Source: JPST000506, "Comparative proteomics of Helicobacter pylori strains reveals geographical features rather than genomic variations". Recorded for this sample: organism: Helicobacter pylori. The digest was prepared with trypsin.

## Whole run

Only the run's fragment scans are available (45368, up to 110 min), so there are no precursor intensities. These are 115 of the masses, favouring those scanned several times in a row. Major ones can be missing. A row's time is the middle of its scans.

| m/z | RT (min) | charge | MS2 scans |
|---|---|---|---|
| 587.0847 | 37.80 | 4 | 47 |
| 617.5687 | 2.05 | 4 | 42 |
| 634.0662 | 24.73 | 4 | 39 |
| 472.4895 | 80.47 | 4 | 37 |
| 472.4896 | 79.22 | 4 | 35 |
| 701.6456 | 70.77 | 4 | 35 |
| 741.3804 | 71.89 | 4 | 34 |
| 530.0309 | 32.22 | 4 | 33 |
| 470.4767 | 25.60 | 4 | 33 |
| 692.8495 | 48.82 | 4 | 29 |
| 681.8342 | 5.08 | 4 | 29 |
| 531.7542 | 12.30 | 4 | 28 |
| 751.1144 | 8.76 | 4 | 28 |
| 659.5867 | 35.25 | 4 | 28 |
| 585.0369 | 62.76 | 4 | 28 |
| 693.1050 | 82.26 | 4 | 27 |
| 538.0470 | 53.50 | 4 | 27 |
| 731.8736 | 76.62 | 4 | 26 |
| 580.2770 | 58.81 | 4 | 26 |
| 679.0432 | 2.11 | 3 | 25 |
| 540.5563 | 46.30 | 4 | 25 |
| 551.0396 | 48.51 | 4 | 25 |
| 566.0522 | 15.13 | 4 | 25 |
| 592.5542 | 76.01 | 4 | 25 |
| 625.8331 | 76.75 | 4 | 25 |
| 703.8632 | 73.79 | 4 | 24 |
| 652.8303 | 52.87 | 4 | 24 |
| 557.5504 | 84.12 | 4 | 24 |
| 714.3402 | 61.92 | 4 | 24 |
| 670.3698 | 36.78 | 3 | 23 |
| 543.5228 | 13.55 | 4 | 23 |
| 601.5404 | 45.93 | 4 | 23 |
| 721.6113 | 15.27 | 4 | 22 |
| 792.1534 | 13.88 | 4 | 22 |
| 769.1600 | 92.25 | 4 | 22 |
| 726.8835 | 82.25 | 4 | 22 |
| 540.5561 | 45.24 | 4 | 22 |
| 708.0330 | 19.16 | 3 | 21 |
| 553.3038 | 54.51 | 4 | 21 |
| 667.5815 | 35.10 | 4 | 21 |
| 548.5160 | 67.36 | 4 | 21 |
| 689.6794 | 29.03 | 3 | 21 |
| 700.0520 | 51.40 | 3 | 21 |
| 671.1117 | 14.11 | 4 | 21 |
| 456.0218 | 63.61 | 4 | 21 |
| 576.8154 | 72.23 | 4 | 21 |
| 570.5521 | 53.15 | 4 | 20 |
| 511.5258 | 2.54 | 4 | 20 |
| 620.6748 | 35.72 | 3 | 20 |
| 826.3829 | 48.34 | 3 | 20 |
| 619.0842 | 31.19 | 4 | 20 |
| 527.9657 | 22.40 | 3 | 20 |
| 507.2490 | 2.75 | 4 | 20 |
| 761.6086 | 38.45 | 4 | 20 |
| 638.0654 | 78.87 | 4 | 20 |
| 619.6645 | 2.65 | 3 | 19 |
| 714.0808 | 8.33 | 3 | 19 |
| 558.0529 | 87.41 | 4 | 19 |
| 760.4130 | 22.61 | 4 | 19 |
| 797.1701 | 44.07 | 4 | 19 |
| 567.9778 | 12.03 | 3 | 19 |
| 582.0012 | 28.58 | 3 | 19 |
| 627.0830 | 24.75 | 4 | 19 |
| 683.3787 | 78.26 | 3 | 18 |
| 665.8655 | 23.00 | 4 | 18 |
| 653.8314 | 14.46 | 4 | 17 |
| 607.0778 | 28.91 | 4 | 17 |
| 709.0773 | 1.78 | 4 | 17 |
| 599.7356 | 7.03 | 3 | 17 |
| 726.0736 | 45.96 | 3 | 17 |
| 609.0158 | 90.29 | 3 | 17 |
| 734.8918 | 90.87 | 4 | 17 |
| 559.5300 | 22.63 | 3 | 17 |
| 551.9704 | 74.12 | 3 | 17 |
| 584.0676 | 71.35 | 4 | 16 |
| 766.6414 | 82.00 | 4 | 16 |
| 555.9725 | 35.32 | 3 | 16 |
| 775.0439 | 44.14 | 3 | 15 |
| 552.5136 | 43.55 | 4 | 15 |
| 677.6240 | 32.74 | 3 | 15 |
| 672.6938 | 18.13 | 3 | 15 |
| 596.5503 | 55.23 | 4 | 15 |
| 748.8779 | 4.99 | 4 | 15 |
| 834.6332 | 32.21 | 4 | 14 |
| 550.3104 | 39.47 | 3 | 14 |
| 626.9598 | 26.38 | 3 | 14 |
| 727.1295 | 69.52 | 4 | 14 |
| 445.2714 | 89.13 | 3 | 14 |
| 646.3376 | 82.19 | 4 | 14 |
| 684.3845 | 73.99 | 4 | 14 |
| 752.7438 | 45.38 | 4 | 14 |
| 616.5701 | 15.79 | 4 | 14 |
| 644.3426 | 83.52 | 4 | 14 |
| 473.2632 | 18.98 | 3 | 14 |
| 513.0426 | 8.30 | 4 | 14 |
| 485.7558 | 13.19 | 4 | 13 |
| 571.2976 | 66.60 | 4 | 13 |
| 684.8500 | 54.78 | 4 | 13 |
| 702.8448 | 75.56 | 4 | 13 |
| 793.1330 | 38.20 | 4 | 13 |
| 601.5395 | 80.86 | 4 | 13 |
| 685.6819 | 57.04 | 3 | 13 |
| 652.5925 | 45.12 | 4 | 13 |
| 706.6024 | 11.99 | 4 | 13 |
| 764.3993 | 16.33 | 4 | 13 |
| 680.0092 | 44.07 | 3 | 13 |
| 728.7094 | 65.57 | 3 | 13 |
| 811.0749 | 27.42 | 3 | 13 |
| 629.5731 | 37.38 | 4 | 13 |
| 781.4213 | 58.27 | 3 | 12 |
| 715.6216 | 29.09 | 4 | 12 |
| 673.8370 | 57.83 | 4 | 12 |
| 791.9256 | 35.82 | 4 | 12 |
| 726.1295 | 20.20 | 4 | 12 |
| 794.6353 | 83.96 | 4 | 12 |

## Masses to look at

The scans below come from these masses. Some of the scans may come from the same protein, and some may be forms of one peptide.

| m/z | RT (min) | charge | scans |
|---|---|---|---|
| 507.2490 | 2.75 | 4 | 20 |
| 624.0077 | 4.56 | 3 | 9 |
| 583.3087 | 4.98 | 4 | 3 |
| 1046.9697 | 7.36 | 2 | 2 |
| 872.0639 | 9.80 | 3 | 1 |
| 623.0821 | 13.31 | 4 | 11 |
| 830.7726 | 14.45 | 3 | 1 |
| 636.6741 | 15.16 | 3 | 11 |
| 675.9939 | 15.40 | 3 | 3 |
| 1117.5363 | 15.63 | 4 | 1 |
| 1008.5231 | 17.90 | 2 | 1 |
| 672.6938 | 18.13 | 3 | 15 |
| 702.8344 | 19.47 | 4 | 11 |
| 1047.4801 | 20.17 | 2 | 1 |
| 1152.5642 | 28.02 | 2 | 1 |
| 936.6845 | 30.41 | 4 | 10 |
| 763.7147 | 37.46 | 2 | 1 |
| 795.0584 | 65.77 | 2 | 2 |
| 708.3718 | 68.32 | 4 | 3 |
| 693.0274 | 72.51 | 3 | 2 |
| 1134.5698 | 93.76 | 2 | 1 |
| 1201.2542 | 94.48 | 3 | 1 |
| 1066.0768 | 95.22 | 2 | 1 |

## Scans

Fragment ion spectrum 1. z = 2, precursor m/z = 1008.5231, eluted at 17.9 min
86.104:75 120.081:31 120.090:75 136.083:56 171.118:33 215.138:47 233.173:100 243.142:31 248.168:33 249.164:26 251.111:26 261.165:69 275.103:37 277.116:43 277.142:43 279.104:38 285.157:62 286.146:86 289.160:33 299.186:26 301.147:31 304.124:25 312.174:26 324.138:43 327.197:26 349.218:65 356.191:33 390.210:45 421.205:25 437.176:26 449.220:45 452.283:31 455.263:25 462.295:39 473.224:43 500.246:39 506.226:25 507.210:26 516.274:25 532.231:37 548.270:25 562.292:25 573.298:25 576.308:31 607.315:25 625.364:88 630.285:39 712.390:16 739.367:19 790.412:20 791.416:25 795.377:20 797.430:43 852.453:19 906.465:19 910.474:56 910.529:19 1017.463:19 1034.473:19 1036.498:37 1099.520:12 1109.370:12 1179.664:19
Assignment: LFEYGINAVVLGDYLTTK (very strong)
From: Biotin synthase (bioB, O25956)
Ions assigned: 233.17: a2, 625.36: y5, 286.15: int(LGD), 261.17: b2, 349.22: y3, 285.16: int(GIN), 910.47: y8, 390.21: b3, 797.43: y7, 462.30: y4, 248.17: y2, 243.14: b2-H2O, 120.08: imm. F, 1179.66: y11

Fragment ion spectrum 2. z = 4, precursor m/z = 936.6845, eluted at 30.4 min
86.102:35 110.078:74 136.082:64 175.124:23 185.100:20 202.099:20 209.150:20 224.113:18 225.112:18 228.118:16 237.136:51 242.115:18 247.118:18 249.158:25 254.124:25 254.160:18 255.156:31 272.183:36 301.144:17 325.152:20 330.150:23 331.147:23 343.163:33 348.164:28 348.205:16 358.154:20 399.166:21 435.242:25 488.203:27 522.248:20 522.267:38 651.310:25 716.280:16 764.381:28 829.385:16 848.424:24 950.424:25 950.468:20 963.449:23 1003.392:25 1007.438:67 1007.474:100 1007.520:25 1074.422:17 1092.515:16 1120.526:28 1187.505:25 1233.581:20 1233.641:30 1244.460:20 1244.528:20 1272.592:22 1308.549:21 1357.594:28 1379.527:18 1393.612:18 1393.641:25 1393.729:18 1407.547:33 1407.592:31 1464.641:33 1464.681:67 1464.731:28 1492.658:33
Assignment: ASTTYIATDEDREGEAIGYHVAC[Carbamidomethyl]LIGGELESYPR (strong)
From: DNA topoisomerase 1 (topA, A0A7K1NZI5)
Ions assigned: 1007.47: y9, 522.27: y4, 1492.66: b14-H2O, 343.16: b4-H2O, 1233.64: y11, 764.38: y6, 1464.73: y13, 1120.53: y10, 651.31: y5, 1393.64: y12, 435.24: y3, 331.15: int(VAC[Carbamidomethyl]), 175.12: y1, 358.15: int(GYH), 950.47: y8, 242.12: b3-H2O, 254.16: y2-H2O

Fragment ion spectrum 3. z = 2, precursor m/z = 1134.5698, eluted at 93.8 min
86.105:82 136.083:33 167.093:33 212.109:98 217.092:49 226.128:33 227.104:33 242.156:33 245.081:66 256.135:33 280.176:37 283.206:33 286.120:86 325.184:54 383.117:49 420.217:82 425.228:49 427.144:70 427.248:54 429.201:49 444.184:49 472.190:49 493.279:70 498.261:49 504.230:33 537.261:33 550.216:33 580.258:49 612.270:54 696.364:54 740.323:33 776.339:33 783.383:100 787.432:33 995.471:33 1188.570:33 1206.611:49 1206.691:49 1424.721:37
Assignment: DESSAILQAFPNLVSYIEGSK (strong)
From: a variant or close relative of Bifunctional enzyme IspD/IspF (ispDF, O25664)
Ions assigned: 783.38: y7, 420.22: y4, 245.08: b2, 325.18: int(PNL), 696.36: y6, 1206.61: y11, 1424.72: y13

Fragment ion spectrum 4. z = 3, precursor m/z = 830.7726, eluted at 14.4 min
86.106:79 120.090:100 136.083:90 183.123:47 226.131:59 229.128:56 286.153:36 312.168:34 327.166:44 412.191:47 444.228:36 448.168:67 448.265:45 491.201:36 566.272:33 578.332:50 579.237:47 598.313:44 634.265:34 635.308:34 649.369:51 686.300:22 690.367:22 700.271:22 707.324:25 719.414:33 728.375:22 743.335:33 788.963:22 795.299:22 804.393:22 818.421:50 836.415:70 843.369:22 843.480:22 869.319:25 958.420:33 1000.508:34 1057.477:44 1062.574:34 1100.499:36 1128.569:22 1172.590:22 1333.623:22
Assignment: NWM[Oxidation]IHPYVYLIPEVGTLPGFK (moderate); NWM[Oxidation]IHPYVYLIPQVGTLPGFK isolated at M+1 (very weak)
From: Outer membrane beta-barrel protein HofC (hofC, A0A0T6M6C4) (or a close relative), if the peptide is right
Ions assigned, assuming the first: 448.17: b3, 448.27: y4, 1057.48: b8, 719.41: y7, 958.42: b7, 1172.59: b20++, 1333.62: b10

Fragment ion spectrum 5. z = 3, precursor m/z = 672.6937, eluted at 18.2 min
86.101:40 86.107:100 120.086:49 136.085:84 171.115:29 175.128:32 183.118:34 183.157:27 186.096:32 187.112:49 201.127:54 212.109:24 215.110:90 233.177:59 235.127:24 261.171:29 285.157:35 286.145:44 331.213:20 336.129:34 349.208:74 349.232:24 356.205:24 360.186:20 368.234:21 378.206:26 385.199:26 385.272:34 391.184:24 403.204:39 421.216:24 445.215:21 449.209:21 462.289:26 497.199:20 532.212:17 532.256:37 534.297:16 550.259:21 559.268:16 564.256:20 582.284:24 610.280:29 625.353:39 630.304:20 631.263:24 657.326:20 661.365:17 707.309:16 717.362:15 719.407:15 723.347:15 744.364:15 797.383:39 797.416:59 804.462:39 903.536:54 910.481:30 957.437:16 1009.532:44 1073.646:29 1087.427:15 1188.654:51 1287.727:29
Same neutral mass as scan 1, at another charge and at about the same time. Shared peaks include scan 1's y3, y4, y5, y7 and y8.
Assignment: LFEYGINAVVLGDYLTTK (strong)
From: Biotin synthase (bioB, O25956)
Ions assigned: 349.21: y3, 797.42: y7, 1009.53: y9, 625.35: y5, 910.48: y8, 610.28: b5, 462.29: y4, 582.28: a5, 723.35: b6

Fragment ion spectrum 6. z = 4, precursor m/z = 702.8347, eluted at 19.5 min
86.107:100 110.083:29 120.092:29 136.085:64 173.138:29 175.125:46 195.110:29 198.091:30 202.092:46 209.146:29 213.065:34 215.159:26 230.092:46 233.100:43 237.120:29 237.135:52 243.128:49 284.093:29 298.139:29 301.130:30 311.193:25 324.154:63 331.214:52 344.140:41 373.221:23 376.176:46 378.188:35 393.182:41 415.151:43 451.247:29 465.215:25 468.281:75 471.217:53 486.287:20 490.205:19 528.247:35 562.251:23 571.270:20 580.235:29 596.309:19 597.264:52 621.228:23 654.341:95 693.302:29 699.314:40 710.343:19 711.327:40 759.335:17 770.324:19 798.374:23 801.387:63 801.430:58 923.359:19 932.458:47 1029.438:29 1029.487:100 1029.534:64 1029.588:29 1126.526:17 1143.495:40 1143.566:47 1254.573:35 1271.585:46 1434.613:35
Assignment: NDANLSLATIEMTYQNPMFWHVGR (very strong)
From: DNA replication regulator family protein (HK440_06830, A0AAE7ASE3)
Ions assigned: 1029.49: y8, 654.34: y5, 468.28: y4, 801.43: y6, 471.22: int(FWH), 331.21: y3, 597.26: b6-H2O, 932.46: y7, 1143.57: y9, 175.13: y1, 376.18: int(PMF), 1271.59: y10, 415.15: b4, 393.18: int(TYQ), 699.31: int(PMFWH), 711.33: b7-NH3, 1254.57: y21++, 528.25: b5, 284.09: b3-NH3, 451.25: y4-NH3, 562.25: int(PMFW), 798.37: int(PMFWHV), 710.34: b7-H2O, 1126.53: y9-NH3, 759.34: y12-H2O++

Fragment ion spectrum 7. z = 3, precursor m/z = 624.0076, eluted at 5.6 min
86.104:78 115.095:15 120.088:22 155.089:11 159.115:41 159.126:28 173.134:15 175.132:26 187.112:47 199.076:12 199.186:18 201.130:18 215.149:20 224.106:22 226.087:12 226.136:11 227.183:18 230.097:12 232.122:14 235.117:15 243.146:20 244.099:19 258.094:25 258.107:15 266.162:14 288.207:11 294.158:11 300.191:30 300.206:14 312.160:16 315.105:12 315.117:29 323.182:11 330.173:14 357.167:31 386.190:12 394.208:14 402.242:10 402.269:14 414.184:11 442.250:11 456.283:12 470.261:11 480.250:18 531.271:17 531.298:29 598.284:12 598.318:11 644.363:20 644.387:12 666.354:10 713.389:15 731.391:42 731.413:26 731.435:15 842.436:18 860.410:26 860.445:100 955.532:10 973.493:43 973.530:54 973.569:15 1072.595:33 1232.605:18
Assignment: SVLIAGPC[Carbamidomethyl]VIESLENLR (very strong)
From: 2-dehydro-3-deoxyphosphooctonate aldolase (kdsA, P56060)
Ions assigned: 860.45: y7, 973.53: y8, 187.11: b2, 159.12: a2, 1072.60: y9, 300.19: b3, 315.12: int(GPC[Carbamidomethyl]), 531.30: y4, 731.41: y6, 644.36: y5, 1232.61: y10, 842.44: y15++, 713.39: y6-H2O, 470.26: int(LENL), 288.21: y2, 414.18: int(GPC[Carbamidomethyl]V), 955.53: y8-H2O, 402.24: y3

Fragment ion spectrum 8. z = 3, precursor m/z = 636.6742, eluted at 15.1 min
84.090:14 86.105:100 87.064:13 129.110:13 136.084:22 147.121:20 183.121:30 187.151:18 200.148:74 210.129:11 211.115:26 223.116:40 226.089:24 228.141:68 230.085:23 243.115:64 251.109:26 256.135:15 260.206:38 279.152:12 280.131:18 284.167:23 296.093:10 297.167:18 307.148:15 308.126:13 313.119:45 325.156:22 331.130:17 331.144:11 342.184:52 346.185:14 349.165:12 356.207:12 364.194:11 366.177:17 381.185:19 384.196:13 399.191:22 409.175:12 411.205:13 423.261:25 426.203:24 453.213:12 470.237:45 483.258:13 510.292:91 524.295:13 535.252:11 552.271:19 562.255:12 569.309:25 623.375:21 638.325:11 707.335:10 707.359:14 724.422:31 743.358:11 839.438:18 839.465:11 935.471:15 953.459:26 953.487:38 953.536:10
Assignment: NLNQVSSVINDTISYLK (very strong)
From: Outer membrane protein (F7218_00640, A0A7K1NYW6)
Ions assigned: 510.29: y4, 228.14: b2, 342.18: b3, 313.12: int(NDT-H2O), 470.24: b4, 260.21: y2, 953.49: y8, 724.42: y6, 211.12: b2-NH3, 423.26: y3, 569.31: b5, 325.16: b3-NH3, 623.38: y5, 552.27: b5-NH3, 839.44: y7, 331.13: int(NDT), 935.47: y8-H2O, 453.21: b4-NH3, 210.13: b2-H2O, 638.33: b6-H2O, 743.36: b7

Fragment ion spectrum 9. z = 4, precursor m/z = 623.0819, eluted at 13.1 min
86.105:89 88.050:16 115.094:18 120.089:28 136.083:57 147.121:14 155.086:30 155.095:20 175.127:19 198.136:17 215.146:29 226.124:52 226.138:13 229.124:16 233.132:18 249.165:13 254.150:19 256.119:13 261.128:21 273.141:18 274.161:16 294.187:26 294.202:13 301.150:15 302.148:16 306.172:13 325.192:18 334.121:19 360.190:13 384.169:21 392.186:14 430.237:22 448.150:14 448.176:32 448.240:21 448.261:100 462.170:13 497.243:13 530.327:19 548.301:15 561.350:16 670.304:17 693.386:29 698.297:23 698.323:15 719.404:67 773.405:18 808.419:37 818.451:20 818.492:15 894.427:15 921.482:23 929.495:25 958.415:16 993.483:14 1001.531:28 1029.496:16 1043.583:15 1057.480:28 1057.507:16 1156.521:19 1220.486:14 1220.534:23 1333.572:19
Assignment: NWM[Oxidation]IHPYVYLIPQVGTLPGFK (very strong)
From: Outer membrane beta-barrel protein HofC (hofC, A0A0T6M6C4)
Ions assigned: 448.26: y4, 719.40: y7, 448.18: b3, 1057.48: b8, 294.19: y2, 929.50: y9-NH3, 698.30: b5, 1220.53: b9, 430.24: y4-H2O, 384.17: b3-CH4SO, 273.14: a2, 670.30: a5, 302.15: int(PGF), 1029.50: a8, 561.35: y5, 958.42: b7, 894.43: b7-CH4SO, 1043.58: y10, 818.49: y8, 993.48: b8-CH4SO, 360.19: int(PYV), 497.24: b4-CH4SO
Another precursor seems to contribute: M[Oxidation]ADQISDAVLDYIIER, charge 3, m/z 623.31; its peaks: 462.17: b4, 530.33: y4, 693.39: y5, 808.42: y6

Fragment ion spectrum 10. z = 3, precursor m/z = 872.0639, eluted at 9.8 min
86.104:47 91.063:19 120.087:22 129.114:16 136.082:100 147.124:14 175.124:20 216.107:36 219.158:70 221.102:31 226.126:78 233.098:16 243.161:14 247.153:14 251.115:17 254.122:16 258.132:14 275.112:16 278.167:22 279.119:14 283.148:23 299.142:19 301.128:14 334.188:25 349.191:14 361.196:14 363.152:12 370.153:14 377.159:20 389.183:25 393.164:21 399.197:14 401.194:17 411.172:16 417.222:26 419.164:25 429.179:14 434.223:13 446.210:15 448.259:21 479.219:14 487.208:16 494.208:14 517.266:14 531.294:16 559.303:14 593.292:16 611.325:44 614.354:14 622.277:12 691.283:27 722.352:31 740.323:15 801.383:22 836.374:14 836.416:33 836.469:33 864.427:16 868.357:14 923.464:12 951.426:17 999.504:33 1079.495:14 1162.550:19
Assignment: FVTNMFYEGYSIYYPQYGLMK (strong)
From: Heme transporter BhuA (bhuA_1, A0AAD1DAA1)
Ions assigned: 219.16: a2, 611.33: y5, 836.42: y7, 999.50: y8, 722.35: b6-H2O, 389.18: int(YPQ), 393.16: int(NMF), 448.26: y4, 1162.55: y9, 593.29: b5, 446.21: int(VTNM), 740.32: b6, 494.21: int(TNMF), 247.15: b2

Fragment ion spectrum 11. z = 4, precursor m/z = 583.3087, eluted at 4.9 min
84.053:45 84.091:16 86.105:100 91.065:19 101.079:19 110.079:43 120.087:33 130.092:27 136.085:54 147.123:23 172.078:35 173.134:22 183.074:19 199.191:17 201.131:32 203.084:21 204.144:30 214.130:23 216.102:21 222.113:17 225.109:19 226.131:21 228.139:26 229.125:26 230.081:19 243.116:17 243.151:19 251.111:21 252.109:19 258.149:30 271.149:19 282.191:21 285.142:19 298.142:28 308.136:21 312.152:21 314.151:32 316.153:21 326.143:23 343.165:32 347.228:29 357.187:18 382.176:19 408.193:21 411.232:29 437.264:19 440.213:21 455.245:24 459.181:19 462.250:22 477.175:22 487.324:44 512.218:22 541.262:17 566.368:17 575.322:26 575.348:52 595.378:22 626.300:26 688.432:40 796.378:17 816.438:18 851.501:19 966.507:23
Assignment: VSLHFTHSINDIDYLLDSLK (strong)
From: Aminotransferase class V-fold PLP-dependent enzyme (F7218_05950, A0A7K1P104)
Ions assigned: 575.35: y5, 688.43: y6, 347.23: y3, 130.09: y1-NH3, 626.30: b11++, 455.25: b8++, 966.51: y8, 462.25: y4, 282.19: b3-H2O, 851.50: y7, 437.26: b4

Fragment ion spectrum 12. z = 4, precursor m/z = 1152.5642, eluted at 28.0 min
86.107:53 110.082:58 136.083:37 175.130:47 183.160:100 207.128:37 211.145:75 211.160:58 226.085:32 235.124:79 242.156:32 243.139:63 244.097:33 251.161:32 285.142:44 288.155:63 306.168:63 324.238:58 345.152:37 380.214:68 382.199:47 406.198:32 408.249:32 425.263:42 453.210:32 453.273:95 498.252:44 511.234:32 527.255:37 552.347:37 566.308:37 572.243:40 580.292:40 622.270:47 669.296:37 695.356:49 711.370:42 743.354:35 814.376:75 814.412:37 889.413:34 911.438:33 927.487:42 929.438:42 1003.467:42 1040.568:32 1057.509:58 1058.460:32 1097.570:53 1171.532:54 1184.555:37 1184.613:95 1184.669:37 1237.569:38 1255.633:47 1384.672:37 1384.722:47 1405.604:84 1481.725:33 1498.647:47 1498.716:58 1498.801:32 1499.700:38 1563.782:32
Assignment: IIISGGSKEQGMTLGC[Carbamidomethyl]LSELVGNSDITLGSYGNSLVLFADSFEK (very weak); AGFYQDLSFEKILDFFKNILENDTIYHC[Carbamidomethyl]NDAHYSALHR isolated at M+2 (very weak)
Ions assigned, assuming the first: 1184.61: b12-NH3, 1498.72: y43+++, 1255.63: y11, 406.20: y3-NH3

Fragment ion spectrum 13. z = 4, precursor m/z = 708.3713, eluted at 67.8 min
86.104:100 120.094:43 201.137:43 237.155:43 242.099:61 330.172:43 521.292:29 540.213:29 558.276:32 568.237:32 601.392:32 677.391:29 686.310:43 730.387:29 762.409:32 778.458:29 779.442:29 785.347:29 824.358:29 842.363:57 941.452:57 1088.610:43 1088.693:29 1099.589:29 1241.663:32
Assignment: EHYQQVGVVITDLEMPVISGFEVLK (strong)
From: Chemotaxis protein CheV (BB451_04440, A0AB73QIV0)
Ions assigned: 842.36: b7, 941.45: b8, 686.31: b5, 1088.61: y10, 762.41: y7-NH3, 785.35: b6, 540.21: b4-H2O, 779.44: y7, 824.36: b7-H2O

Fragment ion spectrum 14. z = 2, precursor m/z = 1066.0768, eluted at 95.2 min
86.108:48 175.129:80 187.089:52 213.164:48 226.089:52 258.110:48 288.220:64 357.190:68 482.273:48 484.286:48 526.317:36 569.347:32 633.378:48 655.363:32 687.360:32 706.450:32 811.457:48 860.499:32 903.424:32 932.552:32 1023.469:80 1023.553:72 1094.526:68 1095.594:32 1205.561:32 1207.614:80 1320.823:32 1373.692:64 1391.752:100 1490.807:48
Assignment: GEVLEIVALIAYLNSLGNSR (strong)
From: Cytochrome-c oxidase, cbb3-type subunit II (ccoO, A0A496JFL0)
Ions assigned: 1391.75: y13, 1207.61: y11, 1023.55: y9, 1094.53: y10, 1373.69: y13-H2O, 811.46: b8, 1490.81: y14, 687.36: y13-H2O++

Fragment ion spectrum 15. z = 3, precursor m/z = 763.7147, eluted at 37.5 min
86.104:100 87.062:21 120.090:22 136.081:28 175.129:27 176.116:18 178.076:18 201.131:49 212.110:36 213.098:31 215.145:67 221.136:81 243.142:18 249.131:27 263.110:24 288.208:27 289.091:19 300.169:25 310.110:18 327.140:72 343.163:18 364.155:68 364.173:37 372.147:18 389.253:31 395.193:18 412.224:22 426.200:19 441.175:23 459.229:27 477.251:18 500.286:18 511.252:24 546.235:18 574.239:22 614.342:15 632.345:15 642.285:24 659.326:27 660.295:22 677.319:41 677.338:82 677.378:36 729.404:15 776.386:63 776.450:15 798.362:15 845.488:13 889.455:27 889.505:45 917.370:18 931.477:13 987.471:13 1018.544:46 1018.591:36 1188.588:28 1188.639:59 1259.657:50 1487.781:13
Assignment: TFDLNPNDIAGLELVC[Carbamidomethyl]QTLR (very strong)
From: 1-deoxy-D-xylulose-5-phosphate synthase (dxs, A0A7K1NZ76)
Ions assigned: 677.34: y5, 221.14: a2, 364.16: b3, 776.39: y6, 1188.64: y10, 1259.66: y11, 1018.54: y8, 889.51: y7, 389.25: y3, 288.21: y2, 249.13: b2, 459.23: b4-H2O, 659.33: y5-H2O, 511.25: int(PNDIA), 441.18: int(NPND), 574.24: b5-NH3, 660.30: y5-NH3, 500.29: y4-NH3, 477.25: b4, 917.37: b8, 343.16: int(DLN), 1487.78: y13

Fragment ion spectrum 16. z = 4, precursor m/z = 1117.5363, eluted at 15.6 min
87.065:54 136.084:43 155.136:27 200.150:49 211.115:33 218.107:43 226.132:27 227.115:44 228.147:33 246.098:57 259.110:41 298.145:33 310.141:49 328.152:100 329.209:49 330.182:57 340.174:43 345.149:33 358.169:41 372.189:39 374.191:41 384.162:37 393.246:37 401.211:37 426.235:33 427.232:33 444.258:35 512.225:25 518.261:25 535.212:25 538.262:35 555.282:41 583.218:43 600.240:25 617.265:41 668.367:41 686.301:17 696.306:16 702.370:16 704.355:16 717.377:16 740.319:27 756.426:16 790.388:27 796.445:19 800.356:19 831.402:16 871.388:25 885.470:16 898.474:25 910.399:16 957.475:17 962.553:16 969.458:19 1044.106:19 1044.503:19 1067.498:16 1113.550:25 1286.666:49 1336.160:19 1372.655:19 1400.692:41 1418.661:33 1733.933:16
Assignment: NMSGNLPETINIYGYEVSGNVQYKNFVGTFSVARSWPTAR (weak)
From: Heme transporter BhuA (bhuA_1, A0AAD1DAA1), if the peptide is right
Ions assigned: 328.15: int(PET), 246.10: b2, 330.18: y3-NH3, 310.14: int(PET-H2O), 1286.67: y23++, 259.11: int(SGN), 358.17: int(VSGN), 555.28: int(PETIN), 617.27: b6, 668.37: int(PETINI), 1400.69: y25++, 372.19: int(SGNL), 384.16: int(YGY), 444.26: y4, 228.15: y2-H2O, 426.24: y4-H2O, 427.23: y4-NH3, 600.24: b6-NH3, 898.47: y16++, 1113.55: y10-NH3, 1336.16: y24++, 696.31: b7-H2O, 717.38: y6, 962.55: y17++

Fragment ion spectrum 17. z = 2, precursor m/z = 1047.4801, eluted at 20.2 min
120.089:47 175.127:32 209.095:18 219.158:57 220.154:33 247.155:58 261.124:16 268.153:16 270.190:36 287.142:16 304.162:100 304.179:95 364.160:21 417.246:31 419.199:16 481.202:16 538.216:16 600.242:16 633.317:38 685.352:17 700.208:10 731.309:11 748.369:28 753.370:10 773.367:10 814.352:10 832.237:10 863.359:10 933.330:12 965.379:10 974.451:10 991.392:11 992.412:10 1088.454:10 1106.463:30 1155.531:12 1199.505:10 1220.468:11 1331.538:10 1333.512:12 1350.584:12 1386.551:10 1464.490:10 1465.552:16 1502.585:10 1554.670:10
Assignment: FVGLVIDEDNQ[Deamidated]DDLTDER (weak); FVGLVIDEDN[Deamidated]QDDLTDER (weak)
From: Flavodoxin (fldA, Q9ZK53)
Ions assigned, assuming the first: 304.16: b3, 633.32: y5, 417.25: b4, 1106.46: y9, 748.37: y6, 287.14: y2-NH3, 419.20: y3, 1465.55: y12, 1333.51: y11-NH3, 731.31: y6-NH3, 863.36: y7, 992.41: y8, 1088.45: y9-H2O

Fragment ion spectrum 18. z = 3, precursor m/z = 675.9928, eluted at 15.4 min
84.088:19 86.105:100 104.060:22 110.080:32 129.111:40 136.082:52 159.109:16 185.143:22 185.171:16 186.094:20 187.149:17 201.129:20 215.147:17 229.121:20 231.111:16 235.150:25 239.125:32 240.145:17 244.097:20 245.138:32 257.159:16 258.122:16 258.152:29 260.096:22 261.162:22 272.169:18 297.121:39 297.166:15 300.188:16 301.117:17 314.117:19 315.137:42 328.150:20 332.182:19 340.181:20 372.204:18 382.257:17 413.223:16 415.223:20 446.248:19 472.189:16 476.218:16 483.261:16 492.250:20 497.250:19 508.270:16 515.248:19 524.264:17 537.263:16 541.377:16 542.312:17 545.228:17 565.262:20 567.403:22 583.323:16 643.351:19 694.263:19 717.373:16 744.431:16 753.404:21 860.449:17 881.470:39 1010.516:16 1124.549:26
Assignment: SDGMLAVVENETHTFFTK (strong)
From: Beta sliding clamp (EC547_06950, A0AB37UY41)
Ions assigned: 881.47: y7, 1124.55: y9, 260.10: b3, 753.40: y13-NH3++, 497.25: y8-NH3++, 643.35: y5, 542.31: y4, 1010.52: y8, 717.37: y12-H2O++

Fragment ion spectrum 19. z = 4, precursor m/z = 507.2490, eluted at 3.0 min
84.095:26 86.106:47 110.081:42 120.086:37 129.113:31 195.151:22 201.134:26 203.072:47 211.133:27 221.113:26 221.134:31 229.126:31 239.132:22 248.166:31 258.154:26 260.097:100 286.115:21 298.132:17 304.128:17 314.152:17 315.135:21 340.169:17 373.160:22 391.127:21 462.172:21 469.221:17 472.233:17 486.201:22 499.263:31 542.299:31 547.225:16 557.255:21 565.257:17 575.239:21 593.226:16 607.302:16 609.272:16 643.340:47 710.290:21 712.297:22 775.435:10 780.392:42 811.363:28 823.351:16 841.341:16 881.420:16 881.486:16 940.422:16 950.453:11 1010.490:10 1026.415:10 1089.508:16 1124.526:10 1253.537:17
The same neutral mass as scan 18, at another charge, but 12 min earlier. The peaks in common include scan 18's b3, y4, y5 and y9.
Assignment: SDGMLAVVENETHTFFTK (very strong)
From: Beta sliding clamp (EC547_06950, A0AB37UY41)
Ions assigned: 260.10: b3, 203.07: b2, 643.34: y5, 780.39: y6, 248.17: y2, 542.30: y4, 486.20: b5-H2O, 391.13: b4, 557.26: b6-H2O, 575.24: b6, 1253.54: y10, 881.42: y7, 940.42: b17++, 1010.49: y8, 1124.53: y9

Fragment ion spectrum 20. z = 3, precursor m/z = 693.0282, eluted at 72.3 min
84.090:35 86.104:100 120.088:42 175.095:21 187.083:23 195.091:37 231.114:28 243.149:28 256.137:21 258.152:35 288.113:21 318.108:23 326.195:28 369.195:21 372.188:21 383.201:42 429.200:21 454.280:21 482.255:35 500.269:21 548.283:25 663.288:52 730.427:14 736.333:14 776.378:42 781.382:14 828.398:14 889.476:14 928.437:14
Assignment: ETLGVIEEGLFLLDSDAQK (strong)
From: a variant or close relative of Putative transmembrane protein (A0A6F8EI22)
Ions assigned: 663.29: y6, 776.38: y7, 383.20: b4-H2O, 258.15: y2-NH3, 482.26: b5-H2O, 231.11: y4++, 548.28: y5, 429.20: int(IEEG), 500.27: b5, 889.48: y8, 928.44: b9

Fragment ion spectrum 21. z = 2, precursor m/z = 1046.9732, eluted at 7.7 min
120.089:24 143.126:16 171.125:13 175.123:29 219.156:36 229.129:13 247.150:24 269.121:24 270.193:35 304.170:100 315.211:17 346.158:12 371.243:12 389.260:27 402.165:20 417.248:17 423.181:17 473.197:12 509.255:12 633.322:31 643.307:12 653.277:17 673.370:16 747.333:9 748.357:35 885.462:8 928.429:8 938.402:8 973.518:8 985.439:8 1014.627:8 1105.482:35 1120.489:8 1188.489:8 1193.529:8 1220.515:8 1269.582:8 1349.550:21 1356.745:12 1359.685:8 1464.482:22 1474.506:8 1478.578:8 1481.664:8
Assignment: FVGLVIDEDNQDDLTDER (very strong)
From: Flavodoxin (fldA, Q9ZK53)
Ions assigned: 304.17: b3, 219.16: a2, 1105.48: y9, 748.36: y6, 633.32: y5, 175.12: y1, 389.26: a4, 247.15: b2, 1349.55: y11, 402.17: y3-NH3, 417.25: b4, 229.13: b2-H2O, 473.20: int(IDED), 1220.52: y10

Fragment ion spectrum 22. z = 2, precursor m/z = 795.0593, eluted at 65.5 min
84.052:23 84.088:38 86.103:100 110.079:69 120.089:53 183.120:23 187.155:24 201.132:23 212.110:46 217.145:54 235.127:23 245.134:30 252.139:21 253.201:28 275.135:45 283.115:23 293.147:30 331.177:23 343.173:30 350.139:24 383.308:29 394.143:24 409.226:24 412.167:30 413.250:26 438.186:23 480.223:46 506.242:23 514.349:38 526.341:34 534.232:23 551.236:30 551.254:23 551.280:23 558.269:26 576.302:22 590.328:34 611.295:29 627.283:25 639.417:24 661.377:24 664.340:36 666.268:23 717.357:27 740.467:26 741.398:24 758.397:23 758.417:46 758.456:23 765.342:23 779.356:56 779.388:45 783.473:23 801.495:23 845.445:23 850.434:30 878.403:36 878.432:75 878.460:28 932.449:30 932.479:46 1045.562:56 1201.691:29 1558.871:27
Assignment: unknown

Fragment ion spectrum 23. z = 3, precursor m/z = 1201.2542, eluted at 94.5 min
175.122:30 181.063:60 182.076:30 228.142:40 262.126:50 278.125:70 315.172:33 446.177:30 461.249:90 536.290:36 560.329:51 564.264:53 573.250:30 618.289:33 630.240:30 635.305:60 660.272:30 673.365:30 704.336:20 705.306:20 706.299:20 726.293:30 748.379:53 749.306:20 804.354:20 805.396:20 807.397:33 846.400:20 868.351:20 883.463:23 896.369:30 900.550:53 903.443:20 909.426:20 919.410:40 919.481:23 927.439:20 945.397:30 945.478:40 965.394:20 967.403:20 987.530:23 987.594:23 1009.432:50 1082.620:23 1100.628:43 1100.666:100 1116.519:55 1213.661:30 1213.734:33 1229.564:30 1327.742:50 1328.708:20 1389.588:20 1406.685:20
Assignment: NM[Oxidation]PQNSHAIGNIIGGFMQANYNILSNLIVGAGTR (strong)
From: a variant or close relative of Heme transporter BhuA (bhuA_1, A0AAD1DAA1)
Ions assigned: 461.25: y5, 1116.52: b11-CH4SO, 900.55: y9, 560.33: y6, 1009.43: b9, 1327.74: y13, 1100.63: y11, 315.17: y3-H2O, 1213.73: y12, 175.12: y1, 896.37: b8, 987.53: y10, 1082.62: y11-H2O, 1406.69: b13

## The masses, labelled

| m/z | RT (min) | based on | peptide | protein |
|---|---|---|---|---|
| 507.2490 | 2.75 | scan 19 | SDGMLAVVENETHTFFTK | Beta sliding clamp (A0AB37UY41) |
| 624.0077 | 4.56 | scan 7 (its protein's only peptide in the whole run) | SVLIAGPC[Carbamidomethyl]VIESLENLR | kdsA (rests on one peptide) |
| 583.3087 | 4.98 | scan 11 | VSLHFTHSINDIDYLLDSLK | Aminotransferase class V-fold PLP-dependent enzyme (A0A7K1P104) |
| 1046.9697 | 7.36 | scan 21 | FVGLVIDEDNQDDLTDER | fldA |
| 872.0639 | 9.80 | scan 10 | FVTNMFYEGYSIYYPQYGLMK | Heme transporter BhuA (A0AAD1DAA1) |
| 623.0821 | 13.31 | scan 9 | NWM[Oxidation]IHPYVYLIPQVGTLPGFK | hofC |
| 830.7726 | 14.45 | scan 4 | NWM[Oxidation]IHPYVYLIPEVGTLPGFK (uncertain) | hofC (or a close relative), if the peptide is right |
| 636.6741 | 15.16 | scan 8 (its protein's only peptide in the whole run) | NLNQVSSVINDTISYLK | Outer membrane protein (A0A7K1NYW6) (rests on one peptide) |
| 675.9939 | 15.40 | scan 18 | SDGMLAVVENETHTFFTK | Beta sliding clamp (A0AB37UY41) |
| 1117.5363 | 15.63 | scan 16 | NMSGNLPETINIYGYEVSGNVQYKNFVGTFSVARSWPTAR (uncertain) | Heme transporter BhuA (A0AAD1DAA1), if the peptide is right |
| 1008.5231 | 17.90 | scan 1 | LFEYGINAVVLGDYLTTK | bioB |
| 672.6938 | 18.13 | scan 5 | LFEYGINAVVLGDYLTTK | bioB |
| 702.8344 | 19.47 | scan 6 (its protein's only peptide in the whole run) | NDANLSLATIEMTYQNPMFWHVGR | DNA replication regulator family protein (A0AAE7ASE3) (rests on one peptide) |
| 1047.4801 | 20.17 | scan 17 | FVGLVIDEDNQ[Deamidated]DDLTDER (site uncertain) | fldA |
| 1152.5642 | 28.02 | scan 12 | IIISGGSKEQGMTLGC[Carbamidomethyl]LSELVGNSDITLGSYGNSLVLFADSFEK (only a guess) | - |
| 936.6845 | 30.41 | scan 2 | ASTTYIATDEDREGEAIGYHVAC[Carbamidomethyl]LIGGELESYPR | topA |
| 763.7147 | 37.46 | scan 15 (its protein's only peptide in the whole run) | TFDLNPNDIAGLELVC[Carbamidomethyl]QTLR | dxs (rests on one peptide) |
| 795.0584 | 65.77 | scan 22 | not assigned | - |
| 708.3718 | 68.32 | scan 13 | EHYQQVGVVITDLEMPVISGFEVLK | Chemotaxis protein CheV (A0AB73QIV0) |
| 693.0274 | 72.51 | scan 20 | ETLGVIEEGLFLLDSDAQK | a variant or close relative of Putative transmembrane protein (A0A6F8EI22) |
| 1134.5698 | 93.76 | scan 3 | DESSAILQAFPNLVSYIEGSK | a variant or close relative of ispDF |
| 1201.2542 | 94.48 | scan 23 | NM[Oxidation]PQNSHAIGNIIGGFMQANYNILSNLIVGAGTR | a variant or close relative of Heme transporter BhuA (A0AAD1DAA1) |
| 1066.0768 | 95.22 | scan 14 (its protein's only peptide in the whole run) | GEVLEIVALIAYLNSLGNSR | ccoO (rests on one peptide) |

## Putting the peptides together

- Scans 10 and 23: 2 peptides of Heme transporter BhuA (bhuA_1, A0AAD1DAA1) or of its close relatives. Scan 16 may belong here too.